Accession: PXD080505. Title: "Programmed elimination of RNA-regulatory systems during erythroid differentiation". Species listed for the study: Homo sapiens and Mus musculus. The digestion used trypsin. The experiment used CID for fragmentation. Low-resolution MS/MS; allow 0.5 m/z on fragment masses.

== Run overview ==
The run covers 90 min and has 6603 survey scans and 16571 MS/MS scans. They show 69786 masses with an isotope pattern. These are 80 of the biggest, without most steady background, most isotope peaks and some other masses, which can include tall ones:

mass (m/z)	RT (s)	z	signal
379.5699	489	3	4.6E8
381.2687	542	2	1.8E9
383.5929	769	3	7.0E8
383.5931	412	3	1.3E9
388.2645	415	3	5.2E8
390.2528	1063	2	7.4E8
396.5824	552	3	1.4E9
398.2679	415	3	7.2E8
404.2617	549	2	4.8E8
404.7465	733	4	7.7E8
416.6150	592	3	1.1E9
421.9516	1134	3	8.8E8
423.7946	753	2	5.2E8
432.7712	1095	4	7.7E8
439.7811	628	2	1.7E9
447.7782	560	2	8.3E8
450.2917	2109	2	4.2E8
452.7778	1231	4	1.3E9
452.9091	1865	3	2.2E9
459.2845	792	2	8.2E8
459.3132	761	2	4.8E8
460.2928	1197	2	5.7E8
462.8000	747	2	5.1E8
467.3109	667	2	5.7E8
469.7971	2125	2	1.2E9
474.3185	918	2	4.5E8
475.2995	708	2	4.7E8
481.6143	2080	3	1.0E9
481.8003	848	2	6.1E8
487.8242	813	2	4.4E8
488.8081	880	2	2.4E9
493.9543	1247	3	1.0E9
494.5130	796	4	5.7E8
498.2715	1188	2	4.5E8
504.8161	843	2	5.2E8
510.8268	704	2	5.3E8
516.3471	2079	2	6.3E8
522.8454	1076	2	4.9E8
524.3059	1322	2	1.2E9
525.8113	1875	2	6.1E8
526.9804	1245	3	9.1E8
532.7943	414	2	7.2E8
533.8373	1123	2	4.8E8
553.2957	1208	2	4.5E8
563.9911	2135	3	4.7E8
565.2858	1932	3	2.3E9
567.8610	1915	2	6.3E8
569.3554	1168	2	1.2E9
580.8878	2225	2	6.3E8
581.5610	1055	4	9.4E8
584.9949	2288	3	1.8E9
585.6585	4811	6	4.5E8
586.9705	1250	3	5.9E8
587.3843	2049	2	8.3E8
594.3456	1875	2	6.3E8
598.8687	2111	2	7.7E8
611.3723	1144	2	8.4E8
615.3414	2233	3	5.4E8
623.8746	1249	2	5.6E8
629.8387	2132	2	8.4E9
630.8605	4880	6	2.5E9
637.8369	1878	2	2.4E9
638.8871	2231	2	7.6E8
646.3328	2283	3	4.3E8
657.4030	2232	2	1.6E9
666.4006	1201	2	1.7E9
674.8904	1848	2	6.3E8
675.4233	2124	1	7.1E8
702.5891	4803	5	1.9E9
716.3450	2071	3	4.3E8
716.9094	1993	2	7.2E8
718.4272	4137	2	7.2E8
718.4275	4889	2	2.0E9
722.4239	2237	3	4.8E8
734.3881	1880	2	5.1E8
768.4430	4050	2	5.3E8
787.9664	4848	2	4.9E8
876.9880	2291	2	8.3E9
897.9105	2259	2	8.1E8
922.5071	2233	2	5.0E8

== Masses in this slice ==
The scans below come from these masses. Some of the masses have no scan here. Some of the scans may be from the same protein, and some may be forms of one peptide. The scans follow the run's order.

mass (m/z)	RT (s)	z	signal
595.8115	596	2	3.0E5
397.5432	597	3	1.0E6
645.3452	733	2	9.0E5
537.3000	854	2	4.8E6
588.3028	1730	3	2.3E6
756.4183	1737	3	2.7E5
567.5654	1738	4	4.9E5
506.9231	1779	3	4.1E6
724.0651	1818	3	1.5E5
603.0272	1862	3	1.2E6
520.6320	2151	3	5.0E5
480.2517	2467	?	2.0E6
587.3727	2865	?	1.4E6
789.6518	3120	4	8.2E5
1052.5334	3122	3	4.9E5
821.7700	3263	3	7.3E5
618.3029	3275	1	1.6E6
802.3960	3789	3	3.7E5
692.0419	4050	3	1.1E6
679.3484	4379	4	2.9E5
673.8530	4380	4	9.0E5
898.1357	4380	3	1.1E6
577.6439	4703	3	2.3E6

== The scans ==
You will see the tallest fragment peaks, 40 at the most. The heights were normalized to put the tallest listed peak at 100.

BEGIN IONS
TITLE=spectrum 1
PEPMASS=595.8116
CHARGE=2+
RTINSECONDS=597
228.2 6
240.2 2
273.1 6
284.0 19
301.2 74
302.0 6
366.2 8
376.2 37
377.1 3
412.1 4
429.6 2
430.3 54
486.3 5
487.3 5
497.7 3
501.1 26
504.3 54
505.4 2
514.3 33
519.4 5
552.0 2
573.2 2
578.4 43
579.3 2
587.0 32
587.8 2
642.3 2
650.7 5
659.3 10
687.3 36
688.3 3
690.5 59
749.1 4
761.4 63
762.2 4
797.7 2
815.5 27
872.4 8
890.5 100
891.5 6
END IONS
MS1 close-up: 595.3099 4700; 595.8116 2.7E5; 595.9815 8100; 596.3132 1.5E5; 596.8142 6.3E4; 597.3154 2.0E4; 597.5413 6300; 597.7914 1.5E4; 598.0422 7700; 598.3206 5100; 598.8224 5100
Best match: YHEAWQK(+229.16)
How sure: very high
Protein: CTP synthase 1 (Ctps1, P70698)
Interpreted peaks: 273.1 -> a2; 284.0 -> b2-NH3; 301.2 -> b2; 376.2 -> y1; 377.1 -> y1 M+1; 412.1 -> b3-H2O; 430.3 -> b3; 486.3 -> y2-H2O; 487.3 -> y2-NH3; 501.1 -> b4; 504.3 -> y2; 505.4 -> y2 M+1; 514.3 -> y6++; 587.0 -> precursor-H2O++; 659.3 -> a5; 687.3 -> b5; 688.3 -> b5 M+1; 690.5 -> y3; 761.4 -> y4; 762.2 -> y4 M+1; 815.5 -> b6; 872.4 -> y5-H2O; 890.5 -> y5; 891.5 -> y5 M+1

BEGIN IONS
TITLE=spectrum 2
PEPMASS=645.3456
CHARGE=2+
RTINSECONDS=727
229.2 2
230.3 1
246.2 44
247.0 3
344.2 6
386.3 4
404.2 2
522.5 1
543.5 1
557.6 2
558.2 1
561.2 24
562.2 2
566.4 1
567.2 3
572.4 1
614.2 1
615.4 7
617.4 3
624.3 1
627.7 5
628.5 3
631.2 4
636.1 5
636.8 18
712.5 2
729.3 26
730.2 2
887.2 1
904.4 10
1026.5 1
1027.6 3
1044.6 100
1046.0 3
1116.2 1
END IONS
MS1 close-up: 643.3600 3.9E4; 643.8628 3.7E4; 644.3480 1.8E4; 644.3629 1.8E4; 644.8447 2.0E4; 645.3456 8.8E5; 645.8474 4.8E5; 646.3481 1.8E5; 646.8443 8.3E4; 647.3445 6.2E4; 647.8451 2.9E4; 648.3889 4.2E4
Best match: (+229.16)-RPMDSLDAR
How sure: very high
Protein: Signal transducer and activator of transcription 5A (Stat5a, P42230)
Interpreted peaks: 246.2 -> y2; 344.2 -> y3-NH3; 386.3 -> b1; 561.2 -> y5; 562.2 -> y5 M+1; 729.3 -> b4; 730.2 -> b4 M+1; 904.4 -> y8; 1026.5 -> b7-H2O; 1027.6 -> b7-NH3; 1044.6 -> b7

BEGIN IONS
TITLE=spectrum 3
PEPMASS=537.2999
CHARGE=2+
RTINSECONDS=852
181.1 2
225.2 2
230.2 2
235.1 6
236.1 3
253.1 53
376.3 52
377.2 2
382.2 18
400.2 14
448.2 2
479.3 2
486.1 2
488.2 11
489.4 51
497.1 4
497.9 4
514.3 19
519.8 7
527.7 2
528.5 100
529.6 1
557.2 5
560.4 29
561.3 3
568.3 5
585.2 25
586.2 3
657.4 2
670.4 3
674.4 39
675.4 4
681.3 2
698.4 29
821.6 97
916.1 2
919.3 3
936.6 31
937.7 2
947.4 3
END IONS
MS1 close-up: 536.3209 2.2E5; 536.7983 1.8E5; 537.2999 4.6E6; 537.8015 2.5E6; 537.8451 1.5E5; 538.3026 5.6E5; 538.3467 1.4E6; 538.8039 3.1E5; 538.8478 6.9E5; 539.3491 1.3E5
Best match: HDFNALK(+229.16)
How sure: very high
Protein: Interferon-stimulated gene 20 kDa protein (Isg20, Q9JL16)
Interpreted peaks: 225.2 -> a2; 235.1 -> b2-H2O; 253.1 -> b2; 376.3 -> y1; 377.2 -> y1 M+1; 382.2 -> b3-H2O; 400.2 -> b3; 489.4 -> y2; 497.1 -> b4-NH3; 514.3 -> b4; 528.5 -> precursor-H2O++; 557.2 -> a5; 560.4 -> y3; 561.3 -> y3 M+1; 568.3 -> b5-NH3; 585.2 -> b5; 586.2 -> b5 M+1; 657.4 -> y4-NH3; 670.4 -> a6; 674.4 -> y4; 675.4 -> y4 M+1; 698.4 -> b6; 821.6 -> y5; 936.6 -> y6; 937.7 -> y6 M+1

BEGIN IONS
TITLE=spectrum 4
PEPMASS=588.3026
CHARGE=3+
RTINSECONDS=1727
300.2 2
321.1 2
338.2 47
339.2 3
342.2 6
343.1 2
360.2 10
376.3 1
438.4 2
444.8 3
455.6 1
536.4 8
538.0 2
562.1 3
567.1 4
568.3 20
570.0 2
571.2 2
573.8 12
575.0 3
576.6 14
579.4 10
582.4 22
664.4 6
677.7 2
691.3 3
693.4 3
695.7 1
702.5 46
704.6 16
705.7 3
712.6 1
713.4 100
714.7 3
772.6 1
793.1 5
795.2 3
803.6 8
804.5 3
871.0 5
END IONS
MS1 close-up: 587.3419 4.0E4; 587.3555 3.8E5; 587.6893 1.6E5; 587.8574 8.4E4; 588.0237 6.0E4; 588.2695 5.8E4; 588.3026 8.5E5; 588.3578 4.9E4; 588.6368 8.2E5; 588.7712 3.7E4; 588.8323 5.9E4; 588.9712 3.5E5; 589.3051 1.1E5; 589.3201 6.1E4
Best match: none found

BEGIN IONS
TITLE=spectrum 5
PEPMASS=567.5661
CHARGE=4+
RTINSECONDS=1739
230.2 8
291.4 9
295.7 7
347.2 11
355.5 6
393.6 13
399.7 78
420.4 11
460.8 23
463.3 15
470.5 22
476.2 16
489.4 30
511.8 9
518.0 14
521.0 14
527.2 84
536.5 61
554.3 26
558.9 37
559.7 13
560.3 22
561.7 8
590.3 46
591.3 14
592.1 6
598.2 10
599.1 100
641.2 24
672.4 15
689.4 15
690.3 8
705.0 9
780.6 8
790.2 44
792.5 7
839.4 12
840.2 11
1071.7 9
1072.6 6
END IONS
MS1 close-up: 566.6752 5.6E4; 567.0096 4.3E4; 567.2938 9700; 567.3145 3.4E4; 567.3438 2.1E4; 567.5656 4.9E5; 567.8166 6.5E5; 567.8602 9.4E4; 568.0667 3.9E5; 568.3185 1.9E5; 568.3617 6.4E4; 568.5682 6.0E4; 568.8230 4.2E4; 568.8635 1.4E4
Best match: (+229.16)-HLTEEK(+229.16)PDGLVNEATR
How sure: very high
Protein: Zinc-regulated GTPase metalloprotein activator 1 (Zng1, Q8VEH6)
Interpreted peaks: 291.4 -> b3++; 295.7 -> y5++; 347.2 -> y3; 355.5 -> b4++; 420.4 -> b5++; 463.3 -> b2-NH3; 470.5 -> b8+++; 476.2 -> y4; 489.4 -> b9+++; 527.2 -> b10+++; 536.5 -> y10++; 560.3 -> b11+++; 590.3 -> y5; 591.3 -> y5 M+1; 598.2 -> b12+++; 599.1 -> b6++; 641.2 -> b13+++; 689.4 -> y6; 690.3 -> y6 M+1; 705.0 -> b8++; 790.2 -> b10++; 839.4 -> b5 or b11++; 1071.7 -> y10; 1072.6 -> y10 M+1

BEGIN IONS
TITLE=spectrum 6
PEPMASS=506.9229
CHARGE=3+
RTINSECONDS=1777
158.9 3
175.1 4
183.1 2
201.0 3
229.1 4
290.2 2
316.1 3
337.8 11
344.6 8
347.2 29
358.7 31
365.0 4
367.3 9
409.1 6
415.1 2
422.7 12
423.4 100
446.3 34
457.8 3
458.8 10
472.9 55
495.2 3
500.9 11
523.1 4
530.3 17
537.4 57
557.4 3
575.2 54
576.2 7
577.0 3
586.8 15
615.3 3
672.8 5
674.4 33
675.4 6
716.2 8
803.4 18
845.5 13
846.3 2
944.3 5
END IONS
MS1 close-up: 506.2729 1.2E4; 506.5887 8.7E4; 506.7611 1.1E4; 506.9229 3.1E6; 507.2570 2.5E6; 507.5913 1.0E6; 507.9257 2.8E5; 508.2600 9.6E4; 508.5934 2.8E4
Best match: (+229.16)-HYWEVEVGDR
How sure: very high
Protein: Isoform 2 of Butyrophilin-like protein 10 (Btnl10, Q9JK39-2) (or a close relative)
Interpreted peaks: 175.1 -> y1; 290.2 -> y2; 337.8 -> y6++; 347.2 -> y3; 358.7 -> b3++; 367.3 -> b1; 423.4 -> b4++; 446.3 -> y4; 472.9 -> b5++; 495.2 -> y8++; 500.9 -> precursor-H2O+++; 530.3 -> b2; 537.4 -> b6++; 557.4 -> y5-H2O; 575.2 -> y5; 576.2 -> y5 M+1; 586.8 -> b7++; 615.3 -> b8++; 672.8 -> b9++; 674.4 -> y6; 675.4 -> y6 M+1; 803.4 -> y7; 845.5 -> b4; 846.3 -> b4 M+1

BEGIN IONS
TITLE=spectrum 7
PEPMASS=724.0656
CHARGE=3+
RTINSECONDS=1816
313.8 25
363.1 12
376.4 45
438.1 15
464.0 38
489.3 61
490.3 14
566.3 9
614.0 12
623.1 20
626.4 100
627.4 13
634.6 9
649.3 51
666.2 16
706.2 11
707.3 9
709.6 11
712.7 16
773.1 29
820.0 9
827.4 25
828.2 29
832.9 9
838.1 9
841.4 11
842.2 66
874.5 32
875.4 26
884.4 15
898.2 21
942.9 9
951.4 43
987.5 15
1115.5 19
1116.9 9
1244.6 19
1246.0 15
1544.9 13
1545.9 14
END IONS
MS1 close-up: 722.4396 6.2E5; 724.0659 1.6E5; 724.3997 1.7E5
Best match: LRPQTYDLQESNVHLK(+229.16)
How sure: very high
Protein: Septin-8 (Septin8, Q8CHH9)
Interpreted peaks: 313.8 -> y3++; 363.1 -> y4++; 376.4 -> y1; 464.0 -> y6++; 489.3 -> y2; 490.3 -> y2 M+1; 614.0 -> b10-H2O++; 623.1 -> b10++; 626.4 -> y3; 627.4 -> y3 M+1; 634.6 -> y14+++; 649.3 -> y9++; 666.2 -> b11++; 706.2 -> y10++; 773.1 -> b13++; 841.4 -> b14++; 874.5 -> b7; 898.2 -> b15++; 951.4 -> y14++; 987.5 -> b8; 1115.5 -> b9; 1244.6 -> b10; 1544.9 -> b13; 1545.9 -> b13 M+1

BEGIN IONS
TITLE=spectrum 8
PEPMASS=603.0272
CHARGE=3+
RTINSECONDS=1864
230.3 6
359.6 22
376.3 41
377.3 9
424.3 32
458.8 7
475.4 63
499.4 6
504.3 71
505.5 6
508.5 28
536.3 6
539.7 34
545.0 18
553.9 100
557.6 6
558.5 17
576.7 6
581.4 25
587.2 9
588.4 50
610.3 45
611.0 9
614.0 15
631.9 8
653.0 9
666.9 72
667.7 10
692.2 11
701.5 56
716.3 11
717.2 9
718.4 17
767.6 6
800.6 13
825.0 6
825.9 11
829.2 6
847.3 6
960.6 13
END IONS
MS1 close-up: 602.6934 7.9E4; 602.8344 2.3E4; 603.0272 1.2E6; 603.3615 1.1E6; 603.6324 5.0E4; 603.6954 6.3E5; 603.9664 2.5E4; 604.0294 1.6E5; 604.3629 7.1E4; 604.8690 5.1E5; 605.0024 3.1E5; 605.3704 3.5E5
Best match: (+229.16)-TLHHEC(+57.02)VILVK(+229.16)
How sure: very high
Protein: ADP-sugar pyrophosphatase (Nudt5, Q9JKX6)
Interpreted peaks: 359.6 -> b4++; 376.3 -> y1; 377.3 -> y1 M+1; 424.3 -> b5++; 475.4 -> y2; 504.3 -> b6++; 536.3 -> y7-H2O++; 545.0 -> b7-H2O++; 553.9 -> b7++; 581.4 -> b3; 588.4 -> y3; 610.3 -> b8++; 614.0 -> y8++; 666.9 -> b9++; 701.5 -> y4; 716.3 -> b10++; 718.4 -> b4; 800.6 -> y5; 847.3 -> b5; 960.6 -> y6

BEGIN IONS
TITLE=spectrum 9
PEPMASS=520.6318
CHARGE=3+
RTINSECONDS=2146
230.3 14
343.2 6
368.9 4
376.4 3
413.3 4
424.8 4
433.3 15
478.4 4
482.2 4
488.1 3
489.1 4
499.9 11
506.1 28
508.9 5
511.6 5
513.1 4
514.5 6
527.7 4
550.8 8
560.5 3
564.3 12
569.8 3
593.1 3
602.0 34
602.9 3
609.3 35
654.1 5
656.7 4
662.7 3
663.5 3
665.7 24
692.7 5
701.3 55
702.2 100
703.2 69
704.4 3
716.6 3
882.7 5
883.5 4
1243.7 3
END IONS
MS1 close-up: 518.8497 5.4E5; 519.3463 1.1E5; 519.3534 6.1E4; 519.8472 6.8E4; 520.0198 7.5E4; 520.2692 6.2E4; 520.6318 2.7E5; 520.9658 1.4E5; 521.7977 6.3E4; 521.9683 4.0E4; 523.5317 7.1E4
Best match: (+229.16)-IYAGTGALEGK(+229.16) and a sodium ion in place of a proton (+21.982 Da), position not fixed by the fragments
How sure: high
Protein: Synaptojanin-1 (Synj1, Q8CHC4)
Interpreted peaks: 343.2 -> b1; 413.3 -> y6++; 433.3 -> y2; 506.1 -> b2; 527.7 -> y9++; 564.3 -> b9++; 609.3 -> y10++

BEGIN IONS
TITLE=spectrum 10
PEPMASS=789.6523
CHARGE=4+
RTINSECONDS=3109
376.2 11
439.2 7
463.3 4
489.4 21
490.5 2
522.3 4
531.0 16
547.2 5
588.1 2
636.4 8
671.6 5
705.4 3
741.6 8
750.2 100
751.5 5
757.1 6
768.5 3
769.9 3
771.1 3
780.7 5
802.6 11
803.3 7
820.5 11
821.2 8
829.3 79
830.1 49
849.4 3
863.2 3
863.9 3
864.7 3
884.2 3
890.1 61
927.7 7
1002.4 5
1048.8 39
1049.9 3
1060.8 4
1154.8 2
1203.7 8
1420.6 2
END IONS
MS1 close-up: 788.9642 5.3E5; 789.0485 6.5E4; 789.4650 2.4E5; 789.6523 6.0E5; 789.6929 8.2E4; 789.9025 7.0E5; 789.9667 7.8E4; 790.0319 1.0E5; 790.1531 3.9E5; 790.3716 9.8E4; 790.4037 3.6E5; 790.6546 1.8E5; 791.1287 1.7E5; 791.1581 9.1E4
Best match: (+229.16)-AGDGRPC(+57.02)PTAESASAPPEDPNVNFLK(+229.16)
How sure: high
Protein: Sequestosome-1 (Sqstm1, Q64337)
Interpreted peaks: 376.2 -> y1; 489.4 -> y2; 490.5 -> y2 M+1; 531.0 -> y7++; 636.4 -> y3; 750.2 -> b13++ or y11++; 820.5 -> b15-H2O++ or y13-NH3++; 829.3 -> b15++ or y13++; 849.4 -> y5; 1048.8 -> b19++; 1203.7 -> b22++

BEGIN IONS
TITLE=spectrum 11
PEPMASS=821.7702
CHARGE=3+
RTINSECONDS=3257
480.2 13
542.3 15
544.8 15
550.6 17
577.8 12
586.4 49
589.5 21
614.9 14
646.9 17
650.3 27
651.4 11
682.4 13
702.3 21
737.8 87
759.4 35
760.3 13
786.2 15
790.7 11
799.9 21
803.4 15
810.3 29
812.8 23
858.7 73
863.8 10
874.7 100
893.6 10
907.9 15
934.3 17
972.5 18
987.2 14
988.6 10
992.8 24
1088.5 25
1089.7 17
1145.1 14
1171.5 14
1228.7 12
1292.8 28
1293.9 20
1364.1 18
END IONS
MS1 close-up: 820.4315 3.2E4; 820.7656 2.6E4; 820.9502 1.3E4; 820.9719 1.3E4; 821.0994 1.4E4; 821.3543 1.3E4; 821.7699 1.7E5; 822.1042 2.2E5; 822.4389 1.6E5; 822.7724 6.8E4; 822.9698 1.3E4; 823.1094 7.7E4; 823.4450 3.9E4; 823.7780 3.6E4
Best match: (+229.16)-GSTNLGVNQAGFTLHSAVYAAR
How sure: very high
Protein: Alpha-adducin (Add1, Q9QYC0)
Interpreted peaks: 480.2 -> y4; 586.4 -> b10++; 589.5 -> b4; 614.9 -> b11++; 646.9 -> y12++; 650.3 -> y6; 651.4 -> y6 M+1; 682.4 -> y13++; 702.3 -> b5; 737.8 -> y7 or y14-H2O++; 759.4 -> b6; 760.3 -> b6 M+1; 803.4 -> y15++; 858.7 -> b7; 874.7 -> y8; 907.9 -> b16++; 934.3 -> b17-H2O++; 972.5 -> b8; 992.8 -> b18++; 1088.5 -> y10; 1089.7 -> y10 M+1; 1145.1 -> b21++; 1171.5 -> b10; 1228.7 -> b11; 1292.8 -> y12; 1293.9 -> y12 M+1

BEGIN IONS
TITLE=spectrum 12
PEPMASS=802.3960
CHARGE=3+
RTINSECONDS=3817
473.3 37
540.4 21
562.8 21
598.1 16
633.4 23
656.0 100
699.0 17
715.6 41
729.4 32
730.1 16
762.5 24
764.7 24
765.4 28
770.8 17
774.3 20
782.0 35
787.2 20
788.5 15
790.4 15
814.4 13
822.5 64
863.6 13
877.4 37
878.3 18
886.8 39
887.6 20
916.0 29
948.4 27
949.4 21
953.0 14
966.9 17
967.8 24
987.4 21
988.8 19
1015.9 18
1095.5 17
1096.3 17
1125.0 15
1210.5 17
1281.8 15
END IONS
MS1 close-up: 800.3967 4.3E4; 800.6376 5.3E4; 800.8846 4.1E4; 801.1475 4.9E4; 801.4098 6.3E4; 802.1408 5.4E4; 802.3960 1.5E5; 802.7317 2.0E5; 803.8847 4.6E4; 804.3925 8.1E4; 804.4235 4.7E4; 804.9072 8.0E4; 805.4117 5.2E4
Best match: (+229.16)-AWVWNTHADFADEC(+57.02)PK(+229.16)
How sure: very high
Protein: Ran-specific GTPase-activating protein (Ranbp1, P34022)
Interpreted peaks: 473.3 -> y2; 562.8 -> b7++; 633.4 -> y3; 656.0 -> b9++; 729.4 -> b10++; 762.5 -> y4; 822.5 -> b12++; 877.4 -> y5; 878.3 -> y5 M+1; 886.8 -> b13++ or b5; 948.4 -> y6; 949.4 -> y6 M+1; 966.9 -> b14++; 987.4 -> b6; 1015.9 -> b15++; 1095.5 -> y7; 1210.5 -> y8; 1281.8 -> y9

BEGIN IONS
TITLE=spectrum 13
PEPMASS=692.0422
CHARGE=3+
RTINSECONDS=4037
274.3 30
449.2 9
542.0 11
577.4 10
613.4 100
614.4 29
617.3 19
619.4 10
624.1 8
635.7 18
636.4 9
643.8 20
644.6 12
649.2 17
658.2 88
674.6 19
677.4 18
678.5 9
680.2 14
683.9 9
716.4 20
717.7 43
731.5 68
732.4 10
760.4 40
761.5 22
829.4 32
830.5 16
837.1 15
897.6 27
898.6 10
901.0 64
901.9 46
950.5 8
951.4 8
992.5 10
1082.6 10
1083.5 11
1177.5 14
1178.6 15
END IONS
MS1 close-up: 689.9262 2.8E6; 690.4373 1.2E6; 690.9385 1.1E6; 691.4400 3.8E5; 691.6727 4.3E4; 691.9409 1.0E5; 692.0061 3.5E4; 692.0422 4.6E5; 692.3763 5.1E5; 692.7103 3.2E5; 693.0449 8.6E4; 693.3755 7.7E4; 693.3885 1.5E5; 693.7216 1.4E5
Best match: (+229.16)-QMQVLYGQHFPIEVR
How sure: very high
Protein: Signal transducer and activator of transcription 5A (Stat5a, P42230)
Interpreted peaks: 274.3 -> y2; 449.2 -> y7++; 542.0 -> y9++; 613.4 -> y5; 614.4 -> y5 M+1; 617.3 -> b3; 658.2 -> b9++; 680.2 -> y11++; 716.4 -> b4; 731.5 -> b10++; 760.4 -> y6; 761.5 -> y6 M+1; 829.4 -> b5; 830.5 -> b5 M+1; 897.6 -> y7; 898.6 -> y7 M+1; 901.0 -> b13++; 950.5 -> b14++; 992.5 -> b6; 1082.6 -> y9; 1177.5 -> b8

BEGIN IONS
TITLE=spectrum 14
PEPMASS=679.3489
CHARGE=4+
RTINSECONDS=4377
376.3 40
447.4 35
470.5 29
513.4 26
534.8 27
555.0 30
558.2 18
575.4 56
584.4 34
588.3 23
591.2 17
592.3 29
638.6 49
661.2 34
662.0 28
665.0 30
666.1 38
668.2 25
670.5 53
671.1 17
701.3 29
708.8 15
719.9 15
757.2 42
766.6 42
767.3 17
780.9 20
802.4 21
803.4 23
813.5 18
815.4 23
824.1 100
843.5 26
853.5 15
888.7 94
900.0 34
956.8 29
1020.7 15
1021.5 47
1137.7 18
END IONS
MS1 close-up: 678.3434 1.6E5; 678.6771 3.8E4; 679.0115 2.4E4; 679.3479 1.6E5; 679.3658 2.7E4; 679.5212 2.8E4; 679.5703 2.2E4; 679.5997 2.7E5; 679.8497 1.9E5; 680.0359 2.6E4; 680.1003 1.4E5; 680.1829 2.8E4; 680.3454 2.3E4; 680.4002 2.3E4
Best match: (+229.16)-GATELTHEDYMEGILEVQAK(+229.16) with a sodium ion in place of a proton (+21.982 Da); the site is not settled
How sure: high
Protein: 26S proteasome regulatory subunit 6A (Psmc3, O88685)
Interpreted peaks: 376.3 -> y1; 447.4 -> y2; 470.5 -> b7++; 534.8 -> b8++; 558.2 -> y3-NH3; 575.4 -> y3; 588.3 -> b4; 592.3 -> b9++; 638.6 -> y14+++; 665.0 -> b10-H2O++; 701.3 -> b5; 766.6 -> y11++; 802.4 -> b6; 803.4 -> y5; 824.1 -> y12++; 843.5 -> b13++; 888.7 -> y13++; 900.0 -> b14++; 956.8 -> b15++ or y14++

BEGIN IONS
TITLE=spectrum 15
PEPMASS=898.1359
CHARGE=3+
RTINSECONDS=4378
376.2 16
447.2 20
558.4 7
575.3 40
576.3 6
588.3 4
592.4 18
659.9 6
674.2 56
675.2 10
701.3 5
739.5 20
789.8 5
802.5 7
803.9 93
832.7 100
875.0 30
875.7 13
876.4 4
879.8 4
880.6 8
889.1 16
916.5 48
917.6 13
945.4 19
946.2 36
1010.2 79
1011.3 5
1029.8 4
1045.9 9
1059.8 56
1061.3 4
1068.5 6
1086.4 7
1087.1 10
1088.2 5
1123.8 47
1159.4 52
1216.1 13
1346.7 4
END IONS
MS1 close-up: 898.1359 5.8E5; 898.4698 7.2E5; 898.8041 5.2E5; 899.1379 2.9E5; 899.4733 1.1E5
Against scan 14, the neutral mass is about 21.98 Da lighter. The peaks in common include that scan's b4, b5, b6, b9++, y1, y2 and y3. Shifted by that mass, divided by the ion's charge: that scan's b13++ to 832.7, b14++ to 889.1.
Best match: (+229.16)-GATELTHEDYMEGILEVQAK(+229.16)
How sure: very high
Protein: 26S proteasome regulatory subunit 6A (Psmc3, O88685)
Interpreted peaks: 376.2 -> y1; 447.2 -> y2; 558.4 -> y3-NH3; 575.3 -> y3; 576.3 -> y3 M+1; 588.3 -> b4; 592.4 -> b9++; 701.3 -> b5; 739.5 -> b11++; 802.5 -> b6; 803.9 -> b12++; 832.7 -> b13++; 879.8 -> b14-H2O++; 889.1 -> b14++; 916.5 -> y6; 917.6 -> y6 M+1; 945.4 -> b15++; 946.2 -> y14++; 1010.2 -> b16++; 1029.8 -> y7; 1059.8 -> b17++; 1068.5 -> b8; 1123.8 -> b18++; 1159.4 -> b19++

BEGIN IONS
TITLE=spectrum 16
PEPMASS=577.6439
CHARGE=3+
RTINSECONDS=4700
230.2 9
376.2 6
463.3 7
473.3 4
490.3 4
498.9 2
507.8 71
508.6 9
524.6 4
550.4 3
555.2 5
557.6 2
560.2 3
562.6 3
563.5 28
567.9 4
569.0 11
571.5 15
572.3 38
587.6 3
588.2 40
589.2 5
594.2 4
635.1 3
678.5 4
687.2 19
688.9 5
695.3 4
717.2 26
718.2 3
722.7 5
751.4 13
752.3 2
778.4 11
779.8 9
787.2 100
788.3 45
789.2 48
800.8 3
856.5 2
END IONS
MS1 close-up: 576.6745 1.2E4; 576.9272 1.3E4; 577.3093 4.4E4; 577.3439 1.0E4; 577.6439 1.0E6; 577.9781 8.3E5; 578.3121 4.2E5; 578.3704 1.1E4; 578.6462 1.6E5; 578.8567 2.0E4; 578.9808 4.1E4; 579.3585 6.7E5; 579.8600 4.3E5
Best match: unassigned

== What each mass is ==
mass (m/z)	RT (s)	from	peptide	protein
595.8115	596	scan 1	YHEAWQK(+229.16)	Ctps1
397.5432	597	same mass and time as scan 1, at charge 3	YHEAWQK(+229.16)	Ctps1
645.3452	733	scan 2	(+229.16)-RPMDSLDAR	Stat5a
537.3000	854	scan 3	HDFNALK(+229.16)	Isg20
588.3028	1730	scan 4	unknown	-
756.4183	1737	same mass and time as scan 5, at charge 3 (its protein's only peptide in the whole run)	(+229.16)-HLTEEK(+229.16)PDGLVNEATR	Zng1 (rests on one peptide)
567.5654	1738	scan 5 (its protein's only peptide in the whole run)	(+229.16)-HLTEEK(+229.16)PDGLVNEATR	Zng1 (rests on one peptide)
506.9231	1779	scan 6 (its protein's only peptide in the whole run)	(+229.16)-HYWEVEVGDR	Btnl10 (or a close relative) (rests on one peptide)
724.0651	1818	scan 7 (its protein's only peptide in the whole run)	LRPQTYDLQESNVHLK(+229.16)	Septin8 (rests on one peptide)
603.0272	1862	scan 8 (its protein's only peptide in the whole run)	(+229.16)-TLHHEC(+57.02)VILVK(+229.16)	Nudt5 (rests on one peptide)
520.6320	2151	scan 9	(+229.16)-IYAGTGALEGK(+229.16) and a sodium ion in place of a proton (+21.982 Da), position not fixed by the fragments	Synj1
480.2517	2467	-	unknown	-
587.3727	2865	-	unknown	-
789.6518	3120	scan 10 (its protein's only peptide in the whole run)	(+229.16)-AGDGRPC(+57.02)PTAESASAPPEDPNVNFLK(+229.16)	Sqstm1 (rests on one peptide)
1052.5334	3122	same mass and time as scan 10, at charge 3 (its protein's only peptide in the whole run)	(+229.16)-AGDGRPC(+57.02)PTAESASAPPEDPNVNFLK(+229.16)	Sqstm1 (rests on one peptide)
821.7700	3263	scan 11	(+229.16)-GSTNLGVNQAGFTLHSAVYAAR	Add1
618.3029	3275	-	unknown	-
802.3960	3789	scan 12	(+229.16)-AWVWNTHADFADEC(+57.02)PK(+229.16)	Ranbp1
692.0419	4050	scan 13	(+229.16)-QMQVLYGQHFPIEVR	Stat5a
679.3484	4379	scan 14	(+229.16)-GATELTHEDYMEGILEVQAK(+229.16) plus a sodium ion in place of a proton (+21.982 Da), site not determined	Psmc3
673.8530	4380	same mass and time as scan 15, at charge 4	(+229.16)-GATELTHEDYMEGILEVQAK(+229.16)	Psmc3
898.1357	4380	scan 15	(+229.16)-GATELTHEDYMEGILEVQAK(+229.16)	Psmc3
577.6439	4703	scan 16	unknown	-

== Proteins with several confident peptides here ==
- Scans 2 and 13: 2 peptides of Signal transducer and activator of transcription 5A (Stat5a, P42230). These scans cover residues 17-31 and 769-777 of its 793 residues.